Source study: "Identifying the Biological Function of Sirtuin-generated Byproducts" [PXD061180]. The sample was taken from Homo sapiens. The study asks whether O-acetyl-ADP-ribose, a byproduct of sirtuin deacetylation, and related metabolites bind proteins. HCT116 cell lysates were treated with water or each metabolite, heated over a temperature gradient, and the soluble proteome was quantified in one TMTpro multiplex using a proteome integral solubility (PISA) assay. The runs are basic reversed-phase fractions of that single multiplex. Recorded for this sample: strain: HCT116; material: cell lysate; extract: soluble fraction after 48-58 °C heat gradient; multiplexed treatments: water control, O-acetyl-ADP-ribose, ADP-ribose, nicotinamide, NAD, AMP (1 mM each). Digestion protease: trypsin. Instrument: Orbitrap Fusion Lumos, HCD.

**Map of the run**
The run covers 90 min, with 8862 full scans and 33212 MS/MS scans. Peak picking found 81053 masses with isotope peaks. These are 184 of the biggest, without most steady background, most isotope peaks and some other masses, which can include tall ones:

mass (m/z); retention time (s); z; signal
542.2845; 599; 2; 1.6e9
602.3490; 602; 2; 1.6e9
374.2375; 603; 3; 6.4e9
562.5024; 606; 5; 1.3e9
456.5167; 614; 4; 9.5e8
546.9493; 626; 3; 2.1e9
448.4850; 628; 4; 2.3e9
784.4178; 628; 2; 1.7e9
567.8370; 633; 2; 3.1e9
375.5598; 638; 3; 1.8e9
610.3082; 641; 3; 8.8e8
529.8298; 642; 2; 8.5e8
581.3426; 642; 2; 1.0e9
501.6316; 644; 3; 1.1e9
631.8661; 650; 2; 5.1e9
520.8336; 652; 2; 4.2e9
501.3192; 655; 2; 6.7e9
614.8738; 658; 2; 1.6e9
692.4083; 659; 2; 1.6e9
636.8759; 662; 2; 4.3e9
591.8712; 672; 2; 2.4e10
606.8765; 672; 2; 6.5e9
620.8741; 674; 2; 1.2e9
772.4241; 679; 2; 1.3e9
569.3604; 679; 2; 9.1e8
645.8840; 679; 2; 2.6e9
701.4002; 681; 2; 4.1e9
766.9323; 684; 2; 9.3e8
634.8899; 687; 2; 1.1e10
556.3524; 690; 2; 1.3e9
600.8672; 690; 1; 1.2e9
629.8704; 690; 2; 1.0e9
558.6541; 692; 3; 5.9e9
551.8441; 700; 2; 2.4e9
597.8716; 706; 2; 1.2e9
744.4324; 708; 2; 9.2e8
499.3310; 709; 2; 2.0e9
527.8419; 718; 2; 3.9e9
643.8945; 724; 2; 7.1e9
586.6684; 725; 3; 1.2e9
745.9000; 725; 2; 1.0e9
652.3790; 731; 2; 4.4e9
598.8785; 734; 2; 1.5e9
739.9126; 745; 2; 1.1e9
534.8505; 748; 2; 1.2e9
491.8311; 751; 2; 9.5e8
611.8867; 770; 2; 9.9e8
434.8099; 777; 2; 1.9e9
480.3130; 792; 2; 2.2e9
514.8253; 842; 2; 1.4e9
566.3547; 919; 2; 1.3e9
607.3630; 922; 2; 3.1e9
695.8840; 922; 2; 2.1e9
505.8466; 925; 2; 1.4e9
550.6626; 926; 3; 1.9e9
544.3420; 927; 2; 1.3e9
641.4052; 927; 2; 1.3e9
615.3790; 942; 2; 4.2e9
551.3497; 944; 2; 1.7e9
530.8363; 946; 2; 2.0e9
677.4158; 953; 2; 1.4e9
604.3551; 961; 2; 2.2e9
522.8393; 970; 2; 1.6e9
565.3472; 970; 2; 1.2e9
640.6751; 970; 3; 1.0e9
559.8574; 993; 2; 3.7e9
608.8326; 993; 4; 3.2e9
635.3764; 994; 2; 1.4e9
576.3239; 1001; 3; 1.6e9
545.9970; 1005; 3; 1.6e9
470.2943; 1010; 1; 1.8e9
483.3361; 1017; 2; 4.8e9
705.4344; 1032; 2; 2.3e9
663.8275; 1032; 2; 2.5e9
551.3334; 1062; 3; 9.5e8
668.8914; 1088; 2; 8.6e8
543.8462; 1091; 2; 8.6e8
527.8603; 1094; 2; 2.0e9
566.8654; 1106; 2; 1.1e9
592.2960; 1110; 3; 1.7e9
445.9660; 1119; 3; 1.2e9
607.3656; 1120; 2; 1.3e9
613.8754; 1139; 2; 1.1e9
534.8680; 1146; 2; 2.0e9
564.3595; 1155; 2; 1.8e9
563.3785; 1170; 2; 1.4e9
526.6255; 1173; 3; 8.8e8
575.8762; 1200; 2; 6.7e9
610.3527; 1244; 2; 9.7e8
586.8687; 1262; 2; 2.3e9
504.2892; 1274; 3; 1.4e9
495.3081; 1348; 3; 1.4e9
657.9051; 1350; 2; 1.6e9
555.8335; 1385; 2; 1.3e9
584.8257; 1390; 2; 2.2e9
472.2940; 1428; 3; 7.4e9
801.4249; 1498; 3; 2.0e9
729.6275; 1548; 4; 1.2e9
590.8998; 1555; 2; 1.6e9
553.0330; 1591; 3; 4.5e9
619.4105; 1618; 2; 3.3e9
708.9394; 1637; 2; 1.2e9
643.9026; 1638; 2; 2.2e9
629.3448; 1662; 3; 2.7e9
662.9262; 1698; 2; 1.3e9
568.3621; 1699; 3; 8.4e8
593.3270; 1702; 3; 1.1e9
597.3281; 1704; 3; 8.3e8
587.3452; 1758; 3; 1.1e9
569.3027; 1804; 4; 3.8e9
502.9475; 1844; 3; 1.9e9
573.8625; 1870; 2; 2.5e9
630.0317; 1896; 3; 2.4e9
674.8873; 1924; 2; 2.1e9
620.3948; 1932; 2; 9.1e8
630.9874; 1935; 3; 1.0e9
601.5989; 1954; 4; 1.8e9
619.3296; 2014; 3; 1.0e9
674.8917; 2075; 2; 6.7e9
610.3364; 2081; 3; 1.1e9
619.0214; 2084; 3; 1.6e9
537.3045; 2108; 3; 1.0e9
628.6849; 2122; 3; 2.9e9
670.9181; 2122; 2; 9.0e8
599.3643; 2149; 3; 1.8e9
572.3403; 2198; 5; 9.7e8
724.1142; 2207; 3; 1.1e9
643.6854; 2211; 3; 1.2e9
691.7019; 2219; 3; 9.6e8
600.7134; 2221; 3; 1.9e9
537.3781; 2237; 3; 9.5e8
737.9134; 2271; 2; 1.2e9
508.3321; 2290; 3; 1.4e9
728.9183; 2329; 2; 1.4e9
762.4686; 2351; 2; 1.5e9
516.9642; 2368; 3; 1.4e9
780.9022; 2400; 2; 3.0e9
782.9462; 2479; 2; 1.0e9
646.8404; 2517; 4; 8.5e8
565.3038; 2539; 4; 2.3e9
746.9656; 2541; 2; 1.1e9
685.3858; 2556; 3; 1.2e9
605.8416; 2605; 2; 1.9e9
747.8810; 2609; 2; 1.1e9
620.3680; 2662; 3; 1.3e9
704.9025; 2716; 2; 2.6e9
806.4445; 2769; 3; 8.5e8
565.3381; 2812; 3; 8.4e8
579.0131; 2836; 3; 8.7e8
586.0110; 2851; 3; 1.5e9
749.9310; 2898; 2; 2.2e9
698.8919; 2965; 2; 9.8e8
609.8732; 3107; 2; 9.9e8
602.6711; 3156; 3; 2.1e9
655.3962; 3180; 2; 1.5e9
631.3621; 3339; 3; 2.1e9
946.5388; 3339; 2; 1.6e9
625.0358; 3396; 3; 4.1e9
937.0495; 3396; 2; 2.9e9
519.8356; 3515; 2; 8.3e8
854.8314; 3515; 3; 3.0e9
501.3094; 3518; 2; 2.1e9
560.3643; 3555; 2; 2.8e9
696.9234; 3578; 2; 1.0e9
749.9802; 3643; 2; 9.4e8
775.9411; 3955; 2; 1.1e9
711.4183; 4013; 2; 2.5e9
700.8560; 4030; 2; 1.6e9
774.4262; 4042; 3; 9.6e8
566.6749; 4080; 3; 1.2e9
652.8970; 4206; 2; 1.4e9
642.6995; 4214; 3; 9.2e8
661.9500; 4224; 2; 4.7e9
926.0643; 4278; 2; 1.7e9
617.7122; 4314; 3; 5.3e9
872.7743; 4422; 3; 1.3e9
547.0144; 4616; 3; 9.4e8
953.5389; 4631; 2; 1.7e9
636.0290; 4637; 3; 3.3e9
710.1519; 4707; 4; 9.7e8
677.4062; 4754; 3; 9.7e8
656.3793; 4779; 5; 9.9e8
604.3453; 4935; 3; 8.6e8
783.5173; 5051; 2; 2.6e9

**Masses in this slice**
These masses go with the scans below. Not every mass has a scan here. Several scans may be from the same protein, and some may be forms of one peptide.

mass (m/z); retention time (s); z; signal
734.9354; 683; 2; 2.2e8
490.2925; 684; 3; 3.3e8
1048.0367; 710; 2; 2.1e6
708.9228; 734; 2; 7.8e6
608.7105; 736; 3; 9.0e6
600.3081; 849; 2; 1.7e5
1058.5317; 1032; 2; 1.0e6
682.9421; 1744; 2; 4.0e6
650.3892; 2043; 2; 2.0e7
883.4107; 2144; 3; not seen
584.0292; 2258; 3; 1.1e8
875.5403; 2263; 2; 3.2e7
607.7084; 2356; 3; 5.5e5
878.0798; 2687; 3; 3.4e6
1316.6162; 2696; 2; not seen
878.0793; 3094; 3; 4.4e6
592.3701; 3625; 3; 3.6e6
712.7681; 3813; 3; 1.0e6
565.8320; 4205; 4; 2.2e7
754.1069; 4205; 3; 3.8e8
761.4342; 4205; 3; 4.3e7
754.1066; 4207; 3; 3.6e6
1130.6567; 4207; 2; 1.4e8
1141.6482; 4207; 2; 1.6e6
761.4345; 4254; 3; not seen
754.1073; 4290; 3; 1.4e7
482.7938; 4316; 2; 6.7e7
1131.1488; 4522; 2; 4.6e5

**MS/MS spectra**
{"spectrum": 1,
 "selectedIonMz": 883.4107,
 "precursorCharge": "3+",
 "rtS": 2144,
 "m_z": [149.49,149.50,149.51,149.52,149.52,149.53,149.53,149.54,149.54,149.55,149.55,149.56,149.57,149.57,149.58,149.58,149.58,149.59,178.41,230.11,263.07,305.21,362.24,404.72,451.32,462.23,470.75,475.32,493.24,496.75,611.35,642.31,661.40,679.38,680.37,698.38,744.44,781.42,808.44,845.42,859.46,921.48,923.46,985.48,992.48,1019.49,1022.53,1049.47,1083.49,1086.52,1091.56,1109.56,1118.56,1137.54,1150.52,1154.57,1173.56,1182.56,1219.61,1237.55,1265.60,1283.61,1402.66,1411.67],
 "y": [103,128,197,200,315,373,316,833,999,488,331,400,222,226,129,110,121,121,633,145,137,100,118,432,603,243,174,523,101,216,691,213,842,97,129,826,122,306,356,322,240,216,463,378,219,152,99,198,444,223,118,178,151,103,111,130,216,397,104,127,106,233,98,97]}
Potential peptides:
1. [+304.2071]-GLWM[+15.9949]DC[+57.0215]VTQSTGMM[+31.9898]SC[+57.0215]K[+304.2071] (0.50)
2. [+304.2071]-GLWM[+15.9949]DC[+57.0215]VTQSTGM[+31.9898]MSC[+57.0215]K[+304.2071] (0.40)
The peaks do not settle the modification site.
Source protein: Claudin-7 (CLDN7, O95471)
Marked peaks under the best match: intact tag = 305.21; b1 = 362.24; y1 = 451.32; b2 = 475.32; y2 = 611.35; b3 = 661.40; y3-H2O = 680.37; y3 = 698.38; b4-CH4SO = 744.44; b4 = 808.44; b5-CH4SO = 859.46; b5 = 923.46; b6-CH4SO = 1019.49; y6 = 1049.47; b6 = 1083.49; b7-CH4SO = 1118.56; y7 = 1150.52; a7 = 1154.57; b7 = 1182.56; b8-CH4SO = 1219.61; y8 = 1237.55; b8-H2O = 1265.60; b8 = 1283.61; b9 = 1411.67

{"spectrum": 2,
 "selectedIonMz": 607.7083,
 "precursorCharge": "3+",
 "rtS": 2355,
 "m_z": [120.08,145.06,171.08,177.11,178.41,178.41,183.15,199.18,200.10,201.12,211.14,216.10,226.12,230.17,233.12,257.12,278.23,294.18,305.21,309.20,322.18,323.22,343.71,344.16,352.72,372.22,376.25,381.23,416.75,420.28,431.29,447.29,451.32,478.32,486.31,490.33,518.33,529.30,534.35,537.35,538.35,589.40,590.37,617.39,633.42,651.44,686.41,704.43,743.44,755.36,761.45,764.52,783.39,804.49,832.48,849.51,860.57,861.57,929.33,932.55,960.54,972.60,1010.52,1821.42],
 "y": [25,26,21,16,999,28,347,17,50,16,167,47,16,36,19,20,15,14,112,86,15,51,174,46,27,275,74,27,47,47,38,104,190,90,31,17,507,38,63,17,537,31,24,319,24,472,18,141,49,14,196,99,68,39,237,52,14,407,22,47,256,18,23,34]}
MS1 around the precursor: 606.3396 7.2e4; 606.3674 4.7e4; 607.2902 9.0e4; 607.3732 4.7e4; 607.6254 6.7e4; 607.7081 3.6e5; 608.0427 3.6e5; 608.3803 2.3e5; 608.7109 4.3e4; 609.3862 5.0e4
Potential peptides:
1. [+304.2071]-AAAVSGAQPILSK[+304.2071] (0.99)
Source protein: Perilipin-3 (PLIN3, O60664)
Marked peaks: int. SG = 145.06; int. PI-CO = 183.15; int. AQ = 200.10; int. LS = 201.12; int. PI = 211.14; int. SGA = 216.10; int. QP = 226.12; int. GAQ = 257.12; intact tag = 305.21; int. SGAQ = 344.16; b1 = 376.25; y5^2 = 431.29; b2 = 447.29; y1 = 451.32; y6-H2O^2 = 486.31; a3 = 490.33; b3 = 518.33; y2 = 538.35; a4 = 589.40; b4 = 617.39; y3-H2O = 633.42; y3 = 651.44; b5-H2O = 686.41; b5 = 704.43; b6-H2O = 743.44; b6 = 761.45; y4 = 764.52; a7 = 804.49; b7 = 832.48; y5 = 861.57; a8 = 932.55; b8 = 960.54; y6-NH3 = 972.60

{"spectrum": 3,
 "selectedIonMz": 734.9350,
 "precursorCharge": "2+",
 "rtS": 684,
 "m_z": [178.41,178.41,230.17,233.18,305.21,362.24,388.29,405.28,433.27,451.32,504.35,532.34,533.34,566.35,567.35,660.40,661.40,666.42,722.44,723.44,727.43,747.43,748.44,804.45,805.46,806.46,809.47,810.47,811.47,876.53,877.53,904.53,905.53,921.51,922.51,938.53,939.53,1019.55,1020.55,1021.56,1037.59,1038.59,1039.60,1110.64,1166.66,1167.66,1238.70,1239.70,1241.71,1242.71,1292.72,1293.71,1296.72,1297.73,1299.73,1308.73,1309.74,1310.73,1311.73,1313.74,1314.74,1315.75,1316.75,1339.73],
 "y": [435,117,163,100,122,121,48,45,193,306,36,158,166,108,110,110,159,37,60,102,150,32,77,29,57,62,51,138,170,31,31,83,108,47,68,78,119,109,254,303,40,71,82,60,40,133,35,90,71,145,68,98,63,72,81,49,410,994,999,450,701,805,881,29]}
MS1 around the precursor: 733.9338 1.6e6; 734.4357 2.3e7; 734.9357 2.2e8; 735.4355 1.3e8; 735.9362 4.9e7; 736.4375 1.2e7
Potential peptides:
1. [+304.2071]-GAVQSGVDK[+304.2071] (0.90)
Source protein: Perilipin-3 (PLIN3, O60664)
Marked peaks: intact tag = 305.21; b1 = 362.24; a2 = 405.28; b2 = 433.27; y1 = 451.32; a3 = 504.35; b3 = 532.34; y2 = 566.35; b4 = 660.40; y4 = 722.44; b5 = 747.43; b6 = 804.45; y5 = 809.47

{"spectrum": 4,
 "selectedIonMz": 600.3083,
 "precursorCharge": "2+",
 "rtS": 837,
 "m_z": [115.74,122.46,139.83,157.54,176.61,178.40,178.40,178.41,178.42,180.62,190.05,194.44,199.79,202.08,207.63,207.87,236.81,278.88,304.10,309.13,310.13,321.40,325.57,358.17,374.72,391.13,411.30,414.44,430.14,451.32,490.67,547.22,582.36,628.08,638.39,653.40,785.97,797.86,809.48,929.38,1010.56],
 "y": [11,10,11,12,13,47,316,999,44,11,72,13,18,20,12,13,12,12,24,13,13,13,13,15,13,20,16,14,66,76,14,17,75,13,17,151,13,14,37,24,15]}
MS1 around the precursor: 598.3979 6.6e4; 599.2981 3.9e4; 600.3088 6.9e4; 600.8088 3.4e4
Potential peptides:
1. [+42.0106]-M[+15.9949]NSGVAMK[+304.2071] (0.99)
Source protein: Colorectal mutant cancer protein (MCC, P23508)
Marked peaks: b1 = 190.05; b2 = 304.10; int. NSGV = 358.17; b3 = 391.13; b4-H2O = 430.14; y1 = 451.32; b5 = 547.22; y2 = 582.36; y3 = 653.40; y5 = 809.48; y7 = 1010.56

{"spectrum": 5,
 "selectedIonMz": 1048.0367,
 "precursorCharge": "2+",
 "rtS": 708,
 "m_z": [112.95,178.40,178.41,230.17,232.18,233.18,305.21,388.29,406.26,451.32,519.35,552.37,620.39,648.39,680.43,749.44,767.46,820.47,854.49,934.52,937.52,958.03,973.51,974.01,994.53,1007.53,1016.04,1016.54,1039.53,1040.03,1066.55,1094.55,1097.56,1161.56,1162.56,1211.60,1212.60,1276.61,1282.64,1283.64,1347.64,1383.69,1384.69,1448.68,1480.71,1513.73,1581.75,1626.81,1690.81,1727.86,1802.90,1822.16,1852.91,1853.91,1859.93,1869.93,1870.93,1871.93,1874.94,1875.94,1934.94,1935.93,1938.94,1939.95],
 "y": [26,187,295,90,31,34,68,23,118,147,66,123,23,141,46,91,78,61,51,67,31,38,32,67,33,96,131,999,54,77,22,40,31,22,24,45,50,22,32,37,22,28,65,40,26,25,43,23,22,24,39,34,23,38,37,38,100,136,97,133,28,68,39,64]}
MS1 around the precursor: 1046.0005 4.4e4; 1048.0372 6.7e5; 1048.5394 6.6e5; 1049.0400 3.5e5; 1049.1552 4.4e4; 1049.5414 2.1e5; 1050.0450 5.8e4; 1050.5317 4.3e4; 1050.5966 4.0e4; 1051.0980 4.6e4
Potential peptides:
1. [+304.2071]-TLETANC[+57.0215]M[+15.9949]SSQTK[+304.2071] (0.99)
Source protein: Carnitine O-palmitoyltransferase 1, liver isoform (CPT1A, P50416)
Marked peaks: intact tag = 305.21; b1 = 406.26; y1 = 451.32; b2 = 519.35; y2 = 552.37; a3 = 620.39; b3 = 648.39; y3 = 680.43; b4 = 749.44; y4 = 767.46; b5 = 820.47; y5 = 854.49; b6 = 934.52; y6-CH4SO = 937.52; parent-CH4SO^2 = 1016.04; parent-NH3^2 = 1039.53; parent-NH3^2 iso1 = 1040.03; a7 = 1066.55; b7 = 1094.55; y7-CH4SO = 1097.56; y7 = 1161.56; y7 iso1 = 1162.56; y8-CH4SO = 1211.60; y8-CH4SO iso1 = 1212.60; y9-CH4SO = 1282.64; y9-CH4SO iso1 = 1283.64; y10-CH4SO = 1383.69

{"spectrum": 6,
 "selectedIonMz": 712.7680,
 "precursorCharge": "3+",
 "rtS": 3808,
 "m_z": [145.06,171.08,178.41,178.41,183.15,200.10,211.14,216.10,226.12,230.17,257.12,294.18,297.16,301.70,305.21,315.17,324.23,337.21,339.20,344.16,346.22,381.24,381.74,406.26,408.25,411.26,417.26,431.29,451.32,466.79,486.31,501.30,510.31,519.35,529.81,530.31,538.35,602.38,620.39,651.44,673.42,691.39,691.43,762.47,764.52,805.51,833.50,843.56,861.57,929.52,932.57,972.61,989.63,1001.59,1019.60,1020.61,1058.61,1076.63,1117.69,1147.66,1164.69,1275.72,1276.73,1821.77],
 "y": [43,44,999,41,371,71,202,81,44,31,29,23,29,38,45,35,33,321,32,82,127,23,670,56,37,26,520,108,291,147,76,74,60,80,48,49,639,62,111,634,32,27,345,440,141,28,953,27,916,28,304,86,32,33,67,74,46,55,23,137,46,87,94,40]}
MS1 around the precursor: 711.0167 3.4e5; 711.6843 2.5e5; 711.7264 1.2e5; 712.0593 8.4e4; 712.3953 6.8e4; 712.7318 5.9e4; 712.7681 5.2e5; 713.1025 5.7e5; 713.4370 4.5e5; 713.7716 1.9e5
Compared with scan 2, this peptide measures about 315.18 Da heavier. Shared peaks include that scan's y1, y2, y3, y4, y5 and y5^2. Moved by the same mass: that scan's b1 to 691.43 (b4 here), b2 to 762.47 (b5 here), b3 to 833.50 (b6 here), b4 to 932.57 (b7 here), b5 to 1019.60 (b8 here).
Potential peptides:
1. [+304.2071]-TLTAAAVSGAQPILSK[+304.2071] (0.99)
Source protein: Perilipin-3 (PLIN3, O60664)
Marked peaks: int. SG = 145.06; int. PI-CO = 183.15; int. AQ = 200.10; int. PI = 211.14; int. SGA = 216.10; int. QP = 226.12; int. GAQ = 257.12; int. AQP = 297.16; intact tag = 305.21; int. TAAA = 315.17; int. PIL = 324.23; int. QPI = 339.20; int. SGAQ = 344.16; b1 = 406.26; int. PILS = 411.26; y5^2 = 431.29; y1 = 451.32; y6-H2O^2 = 486.31; b2 = 519.35; y2 = 538.35; b3-H2O = 602.38; b3 = 620.39; y3 = 651.44; b4-H2O = 673.42; b4 = 691.43; b5 = 762.47; y4 = 764.52; a6 = 805.51; b6 = 833.50; y5-H2O = 843.56; y5 = 861.57; b7 = 932.57; y6-NH3 = 972.61; y6 = 989.63; b8-H2O = 1001.59; b8 = 1019.60; b8 iso1 = 1020.61; b9-H2O = 1058.61; b9 = 1076.63; y8 = 1117.69; b10 = 1147.66; b11 = 1275.72; b11 iso1 = 1276.73

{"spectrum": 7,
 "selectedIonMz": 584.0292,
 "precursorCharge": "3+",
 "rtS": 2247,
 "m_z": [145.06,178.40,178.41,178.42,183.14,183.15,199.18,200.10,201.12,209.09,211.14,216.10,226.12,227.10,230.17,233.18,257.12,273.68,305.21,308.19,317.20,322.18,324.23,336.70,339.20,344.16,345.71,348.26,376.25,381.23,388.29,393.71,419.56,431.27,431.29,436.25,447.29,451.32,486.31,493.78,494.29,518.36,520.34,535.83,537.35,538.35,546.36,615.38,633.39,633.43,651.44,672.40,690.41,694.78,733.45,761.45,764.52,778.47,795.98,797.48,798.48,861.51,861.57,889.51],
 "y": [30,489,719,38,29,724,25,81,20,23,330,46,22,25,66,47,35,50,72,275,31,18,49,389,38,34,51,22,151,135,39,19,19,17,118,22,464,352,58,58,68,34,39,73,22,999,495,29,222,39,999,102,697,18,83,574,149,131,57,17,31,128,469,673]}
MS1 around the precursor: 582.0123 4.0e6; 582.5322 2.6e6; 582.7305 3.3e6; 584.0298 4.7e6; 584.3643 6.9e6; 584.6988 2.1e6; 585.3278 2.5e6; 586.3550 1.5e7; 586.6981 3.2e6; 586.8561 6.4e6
Relative to scan 2, the neutral mass is about 71.04 Da lighter. Shared peaks include that scan's b1, b2, y1, y2, y3, y4, y5 and y5^2. Moved by the same mass: scan 2's b4 to 546.36 (b3 here), b5 to 633.39 (b4 here), b6 to 690.41 (b5 here), b7 to 761.45 (b6 here), b8 to 889.51 (b7 here).
Potential peptides:
1. [+304.2071]-AAVSGAQPILSK[+304.2071] (0.99)
Source protein: Perilipin-3 (PLIN3, O60664)
Marked peaks: int. SG = 145.06; int. PI-CO = 183.15; int. AQ = 200.10; int. LS = 201.12; int. PI = 211.14; int. SGA = 216.10; int. QP = 226.12; int. GAQ = 257.12; intact tag = 305.21; int. PIL = 324.23; int. QPI = 339.20; int. SGAQ = 344.16; a1 = 348.26; b1 = 376.25; y5^2 = 431.29; b2 = 447.29; y1 = 451.32; y6-H2O^2 = 486.31; a3 = 518.36; y2-H2O = 520.34; y2 = 538.35; b3 = 546.36; b4-H2O = 615.38; b4 = 633.39; y3-H2O = 633.43; y3 = 651.44; b5-H2O = 672.40; b5 = 690.41; a6 = 733.45; b6 = 761.45; y4 = 764.52; a7 = 861.51; y5 = 861.57; b7 = 889.51

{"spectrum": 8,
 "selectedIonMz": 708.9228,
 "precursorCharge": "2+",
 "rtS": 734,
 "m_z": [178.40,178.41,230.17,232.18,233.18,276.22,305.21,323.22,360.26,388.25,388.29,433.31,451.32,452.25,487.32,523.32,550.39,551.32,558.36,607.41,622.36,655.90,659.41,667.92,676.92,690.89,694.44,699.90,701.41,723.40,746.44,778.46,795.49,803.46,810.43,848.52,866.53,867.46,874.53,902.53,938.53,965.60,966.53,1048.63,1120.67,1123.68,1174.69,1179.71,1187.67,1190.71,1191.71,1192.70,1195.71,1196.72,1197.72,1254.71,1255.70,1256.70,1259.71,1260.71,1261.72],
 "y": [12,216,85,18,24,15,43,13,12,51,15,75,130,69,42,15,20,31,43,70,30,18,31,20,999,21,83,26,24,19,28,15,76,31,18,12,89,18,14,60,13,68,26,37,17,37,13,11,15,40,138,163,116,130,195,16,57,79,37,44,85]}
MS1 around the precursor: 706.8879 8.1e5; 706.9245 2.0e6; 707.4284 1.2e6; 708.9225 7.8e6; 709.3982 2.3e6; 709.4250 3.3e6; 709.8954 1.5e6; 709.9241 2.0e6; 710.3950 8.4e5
Potential peptides:
1. [+304.2071]-M[+15.9949]VATSGVK[+304.2071] (0.99)
Source protein: Origin recognition complex subunit 6 (ORC6, Q9Y5N6)
Marked peaks: intact tag = 305.21; y1-H2O = 433.31; y1 = 451.32; b1 = 452.25; b2-CH4SO = 487.32; a2 = 523.32; y2 = 550.39; b2 = 551.32; b3-CH4SO = 558.36; y3 = 607.41; b3 = 622.36; b4-CH4SO = 659.41; parent-CH4SO^2 = 676.92; y4 = 694.44; b4 = 723.40; b5-CH4SO = 746.44; y5-NH3 = 778.46; y5 = 795.49; b6-CH4SO = 803.46; b5 = 810.43; y6-H2O = 848.52; y6 = 866.53; b6 = 867.46; b7-CH4SO = 902.53; a7 = 938.53; y7 = 965.60; b7 = 966.53

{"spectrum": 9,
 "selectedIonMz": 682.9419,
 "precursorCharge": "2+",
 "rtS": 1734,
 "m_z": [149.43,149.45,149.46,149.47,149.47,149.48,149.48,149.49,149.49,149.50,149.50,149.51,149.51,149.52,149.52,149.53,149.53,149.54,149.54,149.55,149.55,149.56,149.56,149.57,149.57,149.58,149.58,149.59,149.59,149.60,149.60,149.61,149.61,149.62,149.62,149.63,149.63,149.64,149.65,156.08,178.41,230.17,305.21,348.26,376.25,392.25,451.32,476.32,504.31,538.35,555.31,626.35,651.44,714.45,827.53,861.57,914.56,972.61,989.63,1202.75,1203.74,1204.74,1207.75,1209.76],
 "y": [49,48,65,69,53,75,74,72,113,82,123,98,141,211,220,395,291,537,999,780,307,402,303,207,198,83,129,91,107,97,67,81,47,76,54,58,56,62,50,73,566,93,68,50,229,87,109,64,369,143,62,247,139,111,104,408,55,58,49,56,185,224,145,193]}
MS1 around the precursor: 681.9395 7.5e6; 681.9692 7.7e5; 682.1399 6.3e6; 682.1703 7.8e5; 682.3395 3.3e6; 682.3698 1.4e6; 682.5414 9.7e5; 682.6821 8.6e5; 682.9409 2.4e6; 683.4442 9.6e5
Compared with scan 7, this peptide measures about 385.20 Da lighter. Shared peaks include that scan's b1, y1, y2, y3 and y5. Moved by the same mass: that scan's b7 to 504.31 (b2 here).
Potential peptides:
1. [+304.2071]-AQPILSK[+304.2071] (0.95)
Source protein: Perilipin-3 (PLIN3, O60664) (or a close relative)
Marked peaks: intact tag = 305.21; a1 = 348.26; b1 = 376.25; y1 = 451.32; a2 = 476.32; b2 = 504.31; y2 = 538.35; y3 = 651.44; b4 = 714.45; b5 = 827.53; y5 = 861.57; b6 = 914.56; y6-NH3 = 972.61; y6 = 989.63

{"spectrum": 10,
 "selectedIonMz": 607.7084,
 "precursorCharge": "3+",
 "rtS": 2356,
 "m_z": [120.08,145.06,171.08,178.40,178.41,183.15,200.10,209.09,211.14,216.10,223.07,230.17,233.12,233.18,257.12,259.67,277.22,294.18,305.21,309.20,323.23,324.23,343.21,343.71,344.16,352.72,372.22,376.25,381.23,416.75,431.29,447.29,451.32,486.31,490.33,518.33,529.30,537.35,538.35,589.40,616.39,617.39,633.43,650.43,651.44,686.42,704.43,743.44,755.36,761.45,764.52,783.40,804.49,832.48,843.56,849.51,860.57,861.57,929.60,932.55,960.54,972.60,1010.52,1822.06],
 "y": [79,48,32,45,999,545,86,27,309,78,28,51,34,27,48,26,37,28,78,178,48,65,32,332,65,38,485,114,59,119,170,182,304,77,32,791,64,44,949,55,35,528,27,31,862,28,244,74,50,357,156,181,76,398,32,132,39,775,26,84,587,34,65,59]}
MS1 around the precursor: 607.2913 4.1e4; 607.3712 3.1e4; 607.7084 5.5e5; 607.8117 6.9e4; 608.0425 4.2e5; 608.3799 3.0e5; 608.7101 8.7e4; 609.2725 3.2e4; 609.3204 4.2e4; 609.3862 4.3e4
The same precursor as scan 2 and at about the same time. Shared peaks include scan 2's b7, b8, y1, y2, y3, y4, y5 and y5^2.
Potential peptides:
1. [+304.2071]-AAAVSGAQPILSK[+304.2071] (0.99)
Source protein: Perilipin-3 (PLIN3, O60664)
Marked peaks: int. SG = 145.06; int. PI-CO = 183.15; int. AQ = 200.10; int. PI = 211.14; int. SGA = 216.10; int. GAQ = 257.12; intact tag = 305.21; int. PIL = 324.23; int. SGAQ = 344.16; b1 = 376.25; y5^2 = 431.29; b2 = 447.29; y1 = 451.32; y6-H2O^2 = 486.31; a3 = 490.33; b3 = 518.33; y2 = 538.35; a4 = 589.40; b4 = 617.39; y3-H2O = 633.43; y3 = 651.44; b5-H2O = 686.42; b5 = 704.43; b6-H2O = 743.44; b6 = 761.45; y4 = 764.52; a7 = 804.49; b7 = 832.48; y5-H2O = 843.56; y5 = 861.57; a8 = 932.55; b8 = 960.54; y6-NH3 = 972.60

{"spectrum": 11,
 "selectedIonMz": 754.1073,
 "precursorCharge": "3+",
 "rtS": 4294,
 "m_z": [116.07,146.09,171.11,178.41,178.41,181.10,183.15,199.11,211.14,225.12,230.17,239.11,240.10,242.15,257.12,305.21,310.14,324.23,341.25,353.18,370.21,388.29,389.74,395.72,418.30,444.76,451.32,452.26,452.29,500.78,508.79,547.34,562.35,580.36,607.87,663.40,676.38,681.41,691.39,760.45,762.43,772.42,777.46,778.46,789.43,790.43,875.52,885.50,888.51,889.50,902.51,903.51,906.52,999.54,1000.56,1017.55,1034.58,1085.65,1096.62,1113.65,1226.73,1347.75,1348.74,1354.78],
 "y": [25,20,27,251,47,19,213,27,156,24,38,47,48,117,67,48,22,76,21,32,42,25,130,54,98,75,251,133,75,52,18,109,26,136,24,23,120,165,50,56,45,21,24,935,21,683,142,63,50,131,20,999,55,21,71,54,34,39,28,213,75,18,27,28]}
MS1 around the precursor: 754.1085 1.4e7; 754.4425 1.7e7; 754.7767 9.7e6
Potential peptides:
1. [+304.2071]-LEENLPILQQPTEK[+304.2071] (0.99)
Source protein: Perilipin-3 (PLIN3, O60664)
Marked peaks: int. PT-CO = 171.11; int. PT-H2O = 181.10; int. LP-CO = 183.15; int. PT = 199.11; int. LP = 211.14; int. LQ = 242.15; int. QQ = 257.12; intact tag = 305.21; int. LPI = 324.23; int. LQQ = 370.21; y4^2 = 389.74; b1 = 418.30; y5-H2O^2 = 444.76; y1 = 451.32; int. PILQ = 452.29; y6-H2O^2 = 508.79; b2 = 547.34; y2-H2O = 562.35; y2 = 580.36; y3-H2O = 663.40; b3 = 676.38; y3 = 681.41; y4-H2O = 760.45; a4 = 762.43; b4-H2O = 772.42; y4 = 778.46; b4 = 790.43; a5 = 875.52; b5-H2O = 885.50; y5-H2O = 888.51; y5-NH3 = 889.50; b5 = 903.51; y5 = 906.52; b6 = 1000.56; y6-NH3 = 1017.55; y6 = 1034.58; a7 = 1085.65; b7-NH3 = 1096.62; b7 = 1113.65; b8 = 1226.73; b9 = 1354.78

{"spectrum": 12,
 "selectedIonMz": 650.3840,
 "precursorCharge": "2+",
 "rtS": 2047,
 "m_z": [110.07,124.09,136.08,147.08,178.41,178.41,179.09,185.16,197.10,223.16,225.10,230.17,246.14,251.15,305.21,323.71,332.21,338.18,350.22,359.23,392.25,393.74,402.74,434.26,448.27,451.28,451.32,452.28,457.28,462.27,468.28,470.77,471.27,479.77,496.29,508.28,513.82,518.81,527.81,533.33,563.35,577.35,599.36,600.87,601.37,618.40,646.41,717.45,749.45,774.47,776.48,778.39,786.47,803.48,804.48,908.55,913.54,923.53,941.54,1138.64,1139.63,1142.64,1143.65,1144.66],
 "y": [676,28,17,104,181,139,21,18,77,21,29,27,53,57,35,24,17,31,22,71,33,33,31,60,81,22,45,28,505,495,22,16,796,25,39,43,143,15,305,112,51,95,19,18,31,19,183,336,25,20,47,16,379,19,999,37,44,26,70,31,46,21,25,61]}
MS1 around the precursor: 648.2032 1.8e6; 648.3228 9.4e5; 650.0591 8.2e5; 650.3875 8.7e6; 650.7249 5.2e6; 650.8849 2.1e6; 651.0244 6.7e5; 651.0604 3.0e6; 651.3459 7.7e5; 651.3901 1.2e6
Potential peptides:
1. [+304.2071]-EVLASHLVQ (0.99)
Source protein: Transportin-2 (TNPO2, O14787)
Marked peaks: immonium H = 110.07; y1 = 147.08; int. SH-CO = 197.10; int. HL-CO = 223.16; int. SH = 225.10; y2 = 246.14; int. HL = 251.15; intact tag = 305.21; int. SHL = 338.18; int. HLV = 350.22; y3 = 359.23; b1 = 434.26; b6-H2O^2 = 462.27; b6^2 = 471.27; y4 = 496.29; b7-H2O^2 = 518.81; b7^2 = 527.81; b2 = 533.33; b8^2 = 577.35; b3 = 646.41; b4 = 717.45; a5 = 776.48; b5-H2O = 786.47; b5 = 804.48; a6 = 913.54; b6-H2O = 923.53; b6 = 941.54

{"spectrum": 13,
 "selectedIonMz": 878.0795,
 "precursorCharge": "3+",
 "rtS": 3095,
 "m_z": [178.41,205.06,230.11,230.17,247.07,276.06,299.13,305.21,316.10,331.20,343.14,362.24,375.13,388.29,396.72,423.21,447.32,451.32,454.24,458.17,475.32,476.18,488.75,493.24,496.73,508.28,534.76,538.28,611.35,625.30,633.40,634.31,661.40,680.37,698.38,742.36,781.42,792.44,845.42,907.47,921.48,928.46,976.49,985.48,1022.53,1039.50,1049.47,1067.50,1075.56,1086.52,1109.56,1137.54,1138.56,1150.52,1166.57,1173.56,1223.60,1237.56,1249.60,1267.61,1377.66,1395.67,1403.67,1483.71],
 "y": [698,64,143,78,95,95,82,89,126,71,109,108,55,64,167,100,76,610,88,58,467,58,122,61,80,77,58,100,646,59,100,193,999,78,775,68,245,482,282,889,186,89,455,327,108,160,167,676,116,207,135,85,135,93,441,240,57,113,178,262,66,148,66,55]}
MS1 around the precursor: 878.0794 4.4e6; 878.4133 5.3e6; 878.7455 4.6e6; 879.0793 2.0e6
Potential peptides:
1. [+304.2071]-GLWMDC[+57.0215]VTQSTGM[+15.9949]M[+15.9949]SC[+57.0215]K[+304.2071] (0.99)
Source protein: Claudin-7 (CLDN7, O95471)
Marked peaks: int. GM[+15.9949] = 205.06; int. TQ = 230.11; int. MD = 247.07; int. DC[+57.0215] = 276.06; intact tag = 305.21; b1 = 362.24; int. DC[+57.0215]V = 375.13; y4^2 = 423.21; a2 = 447.32; y1 = 451.32; b2 = 475.32; int. DC[+57.0215]VT = 476.18; y5^2 = 496.73; y2 = 611.35; a3 = 633.40; b3 = 661.40; y3-H2O = 680.37; y3 = 698.38; y4-CH4SO = 781.42; b4 = 792.44; y4 = 845.42; b5 = 907.47; y5-CH4SO = 928.46; y6-CH4SO = 985.48; a6 = 1039.50; y6 = 1049.47; b6 = 1067.50; y7-CH4SO = 1086.52; a7 = 1138.56; y7 = 1150.52; b7 = 1166.57; y8-CH4SO = 1173.56; y8 = 1237.56; b8-H2O = 1249.60; b8 = 1267.61; b9-H2O = 1377.66; b9 = 1395.67

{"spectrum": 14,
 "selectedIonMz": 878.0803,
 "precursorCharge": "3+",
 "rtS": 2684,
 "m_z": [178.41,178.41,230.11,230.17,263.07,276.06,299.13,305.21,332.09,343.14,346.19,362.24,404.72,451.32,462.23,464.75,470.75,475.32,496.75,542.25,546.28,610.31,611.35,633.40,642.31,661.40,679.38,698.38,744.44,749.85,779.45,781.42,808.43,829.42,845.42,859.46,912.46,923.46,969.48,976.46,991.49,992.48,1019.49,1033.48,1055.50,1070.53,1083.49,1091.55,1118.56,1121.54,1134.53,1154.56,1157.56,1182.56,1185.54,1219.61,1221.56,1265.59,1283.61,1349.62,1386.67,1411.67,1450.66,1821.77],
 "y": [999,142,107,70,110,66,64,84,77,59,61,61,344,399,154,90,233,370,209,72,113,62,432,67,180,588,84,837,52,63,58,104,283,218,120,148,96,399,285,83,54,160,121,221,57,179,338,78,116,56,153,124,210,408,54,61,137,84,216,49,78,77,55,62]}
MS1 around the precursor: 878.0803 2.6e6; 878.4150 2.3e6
The same precursor as scan 13, but 7 min earlier. A modification may sit on another residue here, which would move the fragments between the two sites. Recurring here: that scan's b1, b2, b3, y1, y2, y3 and y4.
Potential peptides:
1. [+304.2071]-GLWM[+15.9949]DC[+57.0215]VTQSTGMM[+15.9949]SC[+57.0215]K[+304.2071] (0.50)
2. [+304.2071]-GLWM[+15.9949]DC[+57.0215]VTQSTGM[+15.9949]MSC[+57.0215]K[+304.2071] (0.45)
The peaks do not settle the modification site.
Source protein: Claudin-7 (CLDN7, O95471)
Marked peaks under the best match: int. TQ = 230.11; int. M[+15.9949]D = 263.07; int. DC[+57.0215] = 276.06; intact tag = 305.21; b1 = 362.24; y1 = 451.32; b2 = 475.32; y2 = 611.35; a3 = 633.40; b3 = 661.40; y3 = 698.38; b4-CH4SO = 744.44; y4-CH4SO = 781.42; b4 = 808.43; y4 = 845.42; b5-CH4SO = 859.46; y5-CH4SO = 912.46; b5 = 923.46; y6-CH4SO = 969.48; y5 = 976.46; b6-CH4SO = 1019.49; y6 = 1033.48; a6 = 1055.50; y7-CH4SO = 1070.53; b6 = 1083.49; b7-CH4SO = 1118.56; y7 = 1134.53; a7 = 1154.56; y8-CH4SO = 1157.56; b7 = 1182.56; b8-CH4SO = 1219.61; y8 = 1221.56; b8-H2O = 1265.59; b8 = 1283.61; y9 = 1349.62; y10-CH4SO = 1386.67; b9 = 1411.67; y10 = 1450.66

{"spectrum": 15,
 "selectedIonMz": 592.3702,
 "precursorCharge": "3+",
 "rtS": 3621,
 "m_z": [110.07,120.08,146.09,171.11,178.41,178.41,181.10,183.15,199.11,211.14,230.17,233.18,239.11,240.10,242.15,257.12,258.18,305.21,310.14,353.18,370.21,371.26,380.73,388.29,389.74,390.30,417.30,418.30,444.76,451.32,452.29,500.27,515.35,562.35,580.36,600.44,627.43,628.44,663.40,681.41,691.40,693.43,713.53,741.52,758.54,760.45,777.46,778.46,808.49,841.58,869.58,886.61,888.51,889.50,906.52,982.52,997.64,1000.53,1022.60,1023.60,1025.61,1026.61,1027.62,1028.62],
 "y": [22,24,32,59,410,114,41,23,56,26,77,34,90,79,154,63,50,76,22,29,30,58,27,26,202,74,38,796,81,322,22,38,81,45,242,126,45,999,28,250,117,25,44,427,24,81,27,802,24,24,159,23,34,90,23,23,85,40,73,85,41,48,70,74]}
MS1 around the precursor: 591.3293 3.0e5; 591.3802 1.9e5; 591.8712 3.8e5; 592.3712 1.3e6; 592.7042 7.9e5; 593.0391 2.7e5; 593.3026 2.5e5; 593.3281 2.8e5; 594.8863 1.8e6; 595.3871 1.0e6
Against scan 11, the neutral mass is about 485.21 Da lighter. Shared peaks include that scan's b1, y1, y2, y3, y4, y4^2 and y5. Shifted by that mass: that scan's b6 to 515.35 (b2 here), b7 to 628.44 (b3 here), b8 to 741.52 (b4 here), b9 to 869.58 (b5 here).
Potential peptides:
1. [+304.2071]-LPILQQPTEK[+304.2071] (0.99)
Source protein: Perilipin-3 (PLIN3, O60664)
Marked peaks: int. PT-CO = 171.11; int. PT-H2O = 181.10; int. PI-CO = 183.15; int. PT = 199.11; int. PI = 211.14; int. LQ = 242.15; int. QQ = 257.12; intact tag = 305.21; int. LQQ = 370.21; y4-H2O^2 = 380.73; y4^2 = 389.74; a1 = 390.30; b1 = 418.30; y5-H2O^2 = 444.76; y1 = 451.32; int. PILQ = 452.29; b2 = 515.35; y2-H2O = 562.35; y2 = 580.36; a3 = 600.44; b3 = 628.44; y3-H2O = 663.40; y3 = 681.41; a4 = 713.53; b4 = 741.52; y4-H2O = 760.45; y4 = 778.46; a5 = 841.58; b5 = 869.58; y5-H2O = 888.51; y5-NH3 = 889.50; y5 = 906.52; b6 = 997.64

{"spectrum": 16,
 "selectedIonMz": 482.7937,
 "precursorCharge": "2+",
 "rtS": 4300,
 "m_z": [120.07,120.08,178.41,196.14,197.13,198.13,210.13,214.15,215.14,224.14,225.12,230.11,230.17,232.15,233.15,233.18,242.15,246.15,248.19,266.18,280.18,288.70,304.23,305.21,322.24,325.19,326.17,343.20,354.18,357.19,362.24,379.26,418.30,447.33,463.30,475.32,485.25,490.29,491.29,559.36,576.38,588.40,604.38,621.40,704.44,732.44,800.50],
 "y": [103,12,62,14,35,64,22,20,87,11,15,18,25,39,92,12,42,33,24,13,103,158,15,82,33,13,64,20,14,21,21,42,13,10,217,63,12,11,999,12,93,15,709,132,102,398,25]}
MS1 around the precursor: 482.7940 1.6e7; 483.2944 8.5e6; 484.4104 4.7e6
Potential peptides: no confident match

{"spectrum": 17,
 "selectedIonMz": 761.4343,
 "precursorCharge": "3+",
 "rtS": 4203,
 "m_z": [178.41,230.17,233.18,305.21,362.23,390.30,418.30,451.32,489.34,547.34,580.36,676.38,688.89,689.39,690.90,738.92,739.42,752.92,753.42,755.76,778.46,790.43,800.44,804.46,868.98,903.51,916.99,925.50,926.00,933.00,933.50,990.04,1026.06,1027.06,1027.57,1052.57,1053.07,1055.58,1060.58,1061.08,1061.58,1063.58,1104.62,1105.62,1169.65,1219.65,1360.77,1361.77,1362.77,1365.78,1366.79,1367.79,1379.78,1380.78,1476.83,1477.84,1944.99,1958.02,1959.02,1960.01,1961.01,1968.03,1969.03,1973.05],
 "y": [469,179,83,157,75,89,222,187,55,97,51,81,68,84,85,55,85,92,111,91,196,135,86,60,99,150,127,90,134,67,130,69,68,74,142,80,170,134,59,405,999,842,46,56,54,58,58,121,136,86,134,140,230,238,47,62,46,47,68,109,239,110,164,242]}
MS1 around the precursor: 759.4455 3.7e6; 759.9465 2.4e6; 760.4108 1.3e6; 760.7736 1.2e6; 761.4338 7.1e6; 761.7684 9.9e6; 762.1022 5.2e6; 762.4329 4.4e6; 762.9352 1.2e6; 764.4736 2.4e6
Compared with scan 11, the neutral mass is about 21.98 Da heavier. The peaks in common include scan 11's b1, b2, b3, b4, b5 and y1. Shifted by that mass: that scan's y4 to 800.44.
Potential peptides:
1. [+304.2071]-LEENLPILQQPTEK[+304.2071] plus a sodium ion in place of a proton (+21.982 Da), site not determined (0.90)
Source protein: Perilipin-3 (PLIN3, O60664)
Marked peaks: intact tag = 305.21; a1 = 390.30; b1 = 418.30; y1 = 451.32; b2 = 547.34; b3 = 676.38; parent-NH3^3 = 755.76; b4 = 790.43; y4 = 800.44; b5 = 903.51; y13^2 = 933.00; y13^2 iso1 = 933.50; y7 = 1169.65; y9-H2O = 1361.77; y9-NH3 = 1362.77; y9 = 1379.78; y9 iso1 = 1380.78

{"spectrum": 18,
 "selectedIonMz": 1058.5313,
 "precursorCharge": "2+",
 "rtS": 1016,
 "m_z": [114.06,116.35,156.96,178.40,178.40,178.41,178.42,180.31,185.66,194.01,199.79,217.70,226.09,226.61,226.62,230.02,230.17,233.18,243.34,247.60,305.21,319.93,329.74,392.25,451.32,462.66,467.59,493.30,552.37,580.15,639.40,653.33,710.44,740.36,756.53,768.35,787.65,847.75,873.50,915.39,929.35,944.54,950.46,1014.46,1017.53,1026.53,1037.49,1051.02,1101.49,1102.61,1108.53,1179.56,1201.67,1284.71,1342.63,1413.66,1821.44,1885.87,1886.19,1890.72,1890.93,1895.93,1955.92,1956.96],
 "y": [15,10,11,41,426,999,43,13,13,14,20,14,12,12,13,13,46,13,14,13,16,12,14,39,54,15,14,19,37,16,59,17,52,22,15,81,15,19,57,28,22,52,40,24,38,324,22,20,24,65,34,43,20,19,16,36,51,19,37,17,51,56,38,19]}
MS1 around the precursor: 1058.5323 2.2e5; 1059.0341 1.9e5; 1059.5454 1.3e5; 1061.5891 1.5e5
Potential peptides:
1. [+304.2071]-STC[+57.0215]DM[+15.9949]VSAAYASTK[+304.2071] (0.99)
Source protein: Perilipin-3 (PLIN3, O60664)
Marked peaks: intact tag = 305.21; b1 = 392.25; y1 = 451.32; b2 = 493.30; y2 = 552.37; y3 = 639.40; b3 = 653.33; y4 = 710.44; a4 = 740.36; b4 = 768.35; y5 = 873.50; b5 = 915.39; y6 = 944.54; b6-CH4SO = 950.46; b6 = 1014.46; parent-CH4SO^2 = 1026.53; b7-CH4SO = 1037.49; b7 = 1101.49; y8 = 1102.61; b8-CH4SO = 1108.53; b9-CH4SO = 1179.56; y9 = 1201.67; y10-CH4SO = 1284.71; b10-CH4SO = 1342.63; b11-CH4SO = 1413.66

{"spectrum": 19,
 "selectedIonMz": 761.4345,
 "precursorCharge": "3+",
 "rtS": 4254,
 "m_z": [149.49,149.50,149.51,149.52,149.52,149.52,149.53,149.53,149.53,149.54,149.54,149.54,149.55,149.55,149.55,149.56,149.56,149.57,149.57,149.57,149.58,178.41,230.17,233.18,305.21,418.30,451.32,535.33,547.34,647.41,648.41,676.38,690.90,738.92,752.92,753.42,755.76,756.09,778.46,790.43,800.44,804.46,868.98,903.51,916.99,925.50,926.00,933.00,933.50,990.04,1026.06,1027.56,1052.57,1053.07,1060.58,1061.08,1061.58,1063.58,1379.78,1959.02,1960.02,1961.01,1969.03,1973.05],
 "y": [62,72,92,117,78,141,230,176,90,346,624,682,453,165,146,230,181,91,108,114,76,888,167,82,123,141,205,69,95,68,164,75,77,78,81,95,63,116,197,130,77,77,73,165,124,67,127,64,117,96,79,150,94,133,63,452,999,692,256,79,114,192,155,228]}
Potential peptides:
1. [+304.2071]-LEENLPILQQPTEK[+304.2071], carrying a sodium ion in place of a proton (+21.982 Da) at an undetermined site (0.40)
Source protein: Perilipin-3 (PLIN3, O60664), if the peptide is right
Marked peaks: intact tag = 305.21; b1 = 418.30; y1 = 451.32; b2 = 547.34; b3 = 676.38; parent-NH3^3 = 755.76; parent-NH3^3 iso1 = 756.09; b4 = 790.43; y4 = 800.44; b5 = 903.51; y13^2 = 933.00; y13^2 iso1 = 933.50; y9 = 1379.78

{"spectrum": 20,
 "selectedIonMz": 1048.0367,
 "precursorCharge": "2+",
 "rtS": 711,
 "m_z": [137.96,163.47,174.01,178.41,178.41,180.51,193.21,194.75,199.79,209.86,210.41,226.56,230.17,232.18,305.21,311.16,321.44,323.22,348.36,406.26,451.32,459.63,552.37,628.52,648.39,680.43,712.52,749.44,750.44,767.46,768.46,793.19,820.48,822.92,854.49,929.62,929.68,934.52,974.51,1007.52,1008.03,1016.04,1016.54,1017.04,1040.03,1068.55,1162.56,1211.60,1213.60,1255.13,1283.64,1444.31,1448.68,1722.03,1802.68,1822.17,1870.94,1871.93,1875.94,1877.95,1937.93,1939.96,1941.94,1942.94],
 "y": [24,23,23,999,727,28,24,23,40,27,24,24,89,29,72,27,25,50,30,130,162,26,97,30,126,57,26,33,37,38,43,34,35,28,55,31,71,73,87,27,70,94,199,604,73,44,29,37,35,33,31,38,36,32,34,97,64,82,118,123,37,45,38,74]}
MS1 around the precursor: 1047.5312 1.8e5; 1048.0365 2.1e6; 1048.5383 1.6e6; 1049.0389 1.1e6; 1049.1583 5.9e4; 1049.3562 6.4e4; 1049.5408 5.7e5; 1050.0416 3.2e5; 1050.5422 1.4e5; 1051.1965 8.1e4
The same precursor as scan 5 and at about the same time. Shared peaks include that scan's b4, b5, b6, y1, y2, y3, y4 and y5.
Potential peptides:
1. [+304.2071]-TLETANC[+57.0215]M[+15.9949]SSQTK[+304.2071] (0.90)
Source protein: Carnitine O-palmitoyltransferase 1, liver isoform (CPT1A, P50416)
Marked peaks: intact tag = 305.21; b1 = 406.26; y1 = 451.32; y2 = 552.37; b3 = 648.39; y3 = 680.43; b4 = 749.44; y4-NH3 = 750.44; y4 = 767.46; b5 = 820.48; y5 = 854.49; b6 = 934.52; parent-CH4SO^2 = 1016.04; parent-CH4SO^2 iso1 = 1016.54; y8-CH4SO = 1211.60

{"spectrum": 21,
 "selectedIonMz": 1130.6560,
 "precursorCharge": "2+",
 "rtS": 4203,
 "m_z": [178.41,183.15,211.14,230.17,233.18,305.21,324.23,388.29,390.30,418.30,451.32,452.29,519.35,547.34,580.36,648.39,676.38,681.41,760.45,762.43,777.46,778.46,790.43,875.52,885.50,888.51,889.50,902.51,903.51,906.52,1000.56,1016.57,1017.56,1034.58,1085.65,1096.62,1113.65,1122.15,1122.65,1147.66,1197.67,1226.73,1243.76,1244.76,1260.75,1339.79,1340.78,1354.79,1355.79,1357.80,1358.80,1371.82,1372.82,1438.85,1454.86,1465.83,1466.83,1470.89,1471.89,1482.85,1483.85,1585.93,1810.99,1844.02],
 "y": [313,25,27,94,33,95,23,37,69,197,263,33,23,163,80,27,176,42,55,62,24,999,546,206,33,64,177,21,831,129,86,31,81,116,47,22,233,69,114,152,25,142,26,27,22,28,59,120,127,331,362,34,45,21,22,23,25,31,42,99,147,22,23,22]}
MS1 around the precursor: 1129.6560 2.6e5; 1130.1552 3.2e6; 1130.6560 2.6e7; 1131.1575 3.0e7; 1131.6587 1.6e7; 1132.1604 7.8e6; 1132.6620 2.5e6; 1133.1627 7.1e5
The same neutral mass as scan 11, at another charge, but 2 min earlier. Recurring here: that scan's b8, b9, y1, y2, y3, y4, y5 and y6.
Potential peptides:
1. [+304.2071]-LEENLPILQQPTEK[+304.2071] (0.99)
Source protein: Perilipin-3 (PLIN3, O60664)
Marked peaks: int. LP-CO = 183.15; int. LP = 211.14; intact tag = 305.21; int. LPI = 324.23; a1 = 390.30; b1 = 418.30; y1 = 451.32; int. PILQ = 452.29; a2 = 519.35; b2 = 547.34; y2 = 580.36; a3 = 648.39; b3 = 676.38; y3 = 681.41; y4-H2O = 760.45; a4 = 762.43; y4 = 778.46; b4 = 790.43; a5 = 875.52; b5-H2O = 885.50; y5-H2O = 888.51; y5-NH3 = 889.50; b5 = 903.51; y5 = 906.52; b6 = 1000.56; y6-H2O = 1016.57; y6-NH3 = 1017.56; y6 = 1034.58; a7 = 1085.65; b7-NH3 = 1096.62; b7 = 1113.65; parent-NH3^2 = 1122.15; parent-NH3^2 iso1 = 1122.65; y7 = 1147.66; b8 = 1226.73; y8 = 1260.75; y9-H2O = 1339.79; y9-NH3 = 1340.78; b9 = 1354.79; b9 iso1 = 1355.79; y9 = 1357.80; y9 iso1 = 1358.80; a10 = 1454.86; b10-NH3 = 1465.83; b10-NH3 iso1 = 1466.83; y10 = 1470.89; y10 iso1 = 1471.89; b10 = 1482.85; b10 iso1 = 1483.85

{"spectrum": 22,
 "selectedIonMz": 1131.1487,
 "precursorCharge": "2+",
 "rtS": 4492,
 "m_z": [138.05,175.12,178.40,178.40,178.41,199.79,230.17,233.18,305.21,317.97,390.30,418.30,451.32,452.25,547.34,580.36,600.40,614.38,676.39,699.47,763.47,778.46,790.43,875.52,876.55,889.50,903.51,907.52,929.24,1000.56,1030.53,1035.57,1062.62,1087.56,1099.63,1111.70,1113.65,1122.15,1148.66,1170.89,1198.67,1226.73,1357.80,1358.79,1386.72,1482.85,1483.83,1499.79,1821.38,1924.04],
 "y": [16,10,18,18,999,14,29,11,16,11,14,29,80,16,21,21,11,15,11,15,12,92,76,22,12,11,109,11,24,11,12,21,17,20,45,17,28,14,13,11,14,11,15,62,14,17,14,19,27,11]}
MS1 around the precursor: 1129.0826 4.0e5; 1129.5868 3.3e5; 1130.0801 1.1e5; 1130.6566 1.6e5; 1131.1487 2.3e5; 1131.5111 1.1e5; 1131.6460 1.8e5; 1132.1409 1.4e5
Relative to scan 11, this peptide measures about 0.98 Da heavier. Recurring here: that scan's b4, b5, b6, b7, b8, y1, y2 and y4. Moved by the same mass: scan 11's y5 to 907.52, y6 to 1035.57.
Potential peptides:
1. [+304.2071]-LEENLPILQQ[+0.9840]PTEK[+304.2071] (0.90)
2. [+304.2071]-LEENLPILQ[+0.9840]QPTEK[+304.2071] (0.10)
The peaks do not settle the modification site.
Source protein: Perilipin-3 (PLIN3, O60664)
Marked peaks under the best match: intact tag = 305.21; a1 = 390.30; b1 = 418.30; y1 = 451.32; b2 = 547.34; y2 = 580.36; b3 = 676.39; y4 = 778.46; b4 = 790.43; a5 = 875.52; y5-H2O = 889.50; b5 = 903.51; y5 = 907.52; b6 = 1000.56; y6 = 1035.57; b7 = 1113.65; parent-H2O^2 = 1122.15; y7 = 1148.66; b8 = 1226.73; y9 = 1358.79; b10 = 1483.83

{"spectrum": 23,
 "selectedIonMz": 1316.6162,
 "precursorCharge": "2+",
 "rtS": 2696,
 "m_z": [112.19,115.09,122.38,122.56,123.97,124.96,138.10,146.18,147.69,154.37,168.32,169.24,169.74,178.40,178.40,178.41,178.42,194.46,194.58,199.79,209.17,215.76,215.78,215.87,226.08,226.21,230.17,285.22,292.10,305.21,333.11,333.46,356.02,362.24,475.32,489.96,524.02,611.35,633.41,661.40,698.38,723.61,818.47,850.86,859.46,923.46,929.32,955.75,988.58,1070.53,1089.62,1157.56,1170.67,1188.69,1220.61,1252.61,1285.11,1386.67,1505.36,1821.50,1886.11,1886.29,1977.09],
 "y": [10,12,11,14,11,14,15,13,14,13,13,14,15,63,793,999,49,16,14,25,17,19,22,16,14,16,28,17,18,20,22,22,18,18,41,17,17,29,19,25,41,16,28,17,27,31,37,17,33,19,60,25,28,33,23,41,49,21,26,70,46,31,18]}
Potential peptides:
1. [+304.2071]-GLWM[+15.9949]DC[+57.0215]VTQSTGMM[+15.9949]SC[+57.0215]K[+304.2071] (0.45)
2. [+304.2071]-GLWM[+15.9949]DC[+57.0215]VTQSTGM[+15.9949]MSC[+57.0215]K[+304.2071] (0.45)
The peaks do not settle the modification site.
Source protein: Claudin-7 (CLDN7, O95471)
Marked peaks under the best match: intact tag = 305.21; b1 = 362.24; b2 = 475.32; y2 = 611.35; a3 = 633.41; b3 = 661.40; y3 = 698.38; b5-CH4SO = 859.46; b5 = 923.46; y7-CH4SO = 1070.53; y8-CH4SO = 1157.56; y10-CH4SO = 1386.67

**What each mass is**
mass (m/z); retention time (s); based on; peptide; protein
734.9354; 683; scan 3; [+304.2071]-GAVQSGVDK[+304.2071]; PLIN3
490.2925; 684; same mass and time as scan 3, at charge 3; [+304.2071]-GAVQSGVDK[+304.2071]; PLIN3
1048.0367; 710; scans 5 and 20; [+304.2071]-TLETANC[+57.0215]M[+15.9949]SSQTK[+304.2071]; CPT1A
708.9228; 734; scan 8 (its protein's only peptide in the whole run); [+304.2071]-M[+15.9949]VATSGVK[+304.2071]; ORC6 (rests on one peptide)
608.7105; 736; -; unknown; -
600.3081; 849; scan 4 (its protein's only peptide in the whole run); [+42.0106]-M[+15.9949]NSGVAMK[+304.2071]; MCC (rests on one peptide)
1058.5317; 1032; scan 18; [+304.2071]-STC[+57.0215]DM[+15.9949]VSAAYASTK[+304.2071]; PLIN3
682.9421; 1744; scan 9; [+304.2071]-AQPILSK[+304.2071]; PLIN3 (or a close relative)
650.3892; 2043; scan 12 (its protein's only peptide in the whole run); [+304.2071]-EVLASHLVQ; TNPO2 (rests on one peptide)
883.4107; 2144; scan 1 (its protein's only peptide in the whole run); [+304.2071]-GLWM[+15.9949]DC[+57.0215]VTQSTGMM[+31.9898]SC[+57.0215]K[+304.2071] (site uncertain); CLDN7 (rests on one peptide)
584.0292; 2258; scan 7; [+304.2071]-AAVSGAQPILSK[+304.2071]; PLIN3
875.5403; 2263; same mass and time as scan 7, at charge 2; [+304.2071]-AAVSGAQPILSK[+304.2071]; PLIN3
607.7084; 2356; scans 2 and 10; [+304.2071]-AAAVSGAQPILSK[+304.2071]; PLIN3
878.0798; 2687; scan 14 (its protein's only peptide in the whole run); [+304.2071]-GLWM[+15.9949]DC[+57.0215]VTQSTGMM[+15.9949]SC[+57.0215]K[+304.2071] (site uncertain); CLDN7 (rests on one peptide)
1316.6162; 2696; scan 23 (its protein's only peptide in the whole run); [+304.2071]-GLWM[+15.9949]DC[+57.0215]VTQSTGMM[+15.9949]SC[+57.0215]K[+304.2071] (site uncertain); CLDN7 (rests on one peptide)
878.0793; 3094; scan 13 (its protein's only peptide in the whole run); [+304.2071]-GLWMDC[+57.0215]VTQSTGM[+15.9949]M[+15.9949]SC[+57.0215]K[+304.2071]; CLDN7 (rests on one peptide)
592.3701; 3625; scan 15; [+304.2071]-LPILQQPTEK[+304.2071]; PLIN3
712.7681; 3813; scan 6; [+304.2071]-TLTAAAVSGAQPILSK[+304.2071]; PLIN3
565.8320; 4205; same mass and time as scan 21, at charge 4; [+304.2071]-LEENLPILQQPTEK[+304.2071]; PLIN3
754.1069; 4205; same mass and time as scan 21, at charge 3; [+304.2071]-LEENLPILQQPTEK[+304.2071]; PLIN3
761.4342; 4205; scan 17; [+304.2071]-LEENLPILQQPTEK[+304.2071] + a sodium ion in place of a proton (+21.982 Da) (site open); PLIN3
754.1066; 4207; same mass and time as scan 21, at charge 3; [+304.2071]-LEENLPILQQPTEK[+304.2071]; PLIN3
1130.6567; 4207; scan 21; [+304.2071]-LEENLPILQQPTEK[+304.2071]; PLIN3
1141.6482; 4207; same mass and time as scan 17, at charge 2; [+304.2071]-LEENLPILQQPTEK[+304.2071] with a sodium ion in place of a proton (+21.982 Da) (unlocalised); PLIN3
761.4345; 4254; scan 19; [+304.2071]-LEENLPILQQPTEK[+304.2071], carrying a sodium ion in place of a proton (+21.982 Da) at an undetermined site (only a guess); PLIN3, if the peptide is right
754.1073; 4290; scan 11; [+304.2071]-LEENLPILQQPTEK[+304.2071]; PLIN3
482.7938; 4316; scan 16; unknown; -
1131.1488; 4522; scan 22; [+304.2071]-LEENLPILQQ[+0.9840]PTEK[+304.2071] (site uncertain); PLIN3

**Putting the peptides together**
- Scans 2, 3, 6, 7, 9, 10, 11, 15, 17, 18, 21 and 22: 8 peptides of Perilipin-3 (PLIN3, O60664). These scans cover residues 37-50, 69-84, 103-116 and 156-164 of its 434 residues. 1 of the peptides could also come from a close relative. Scan 19 may belong here too.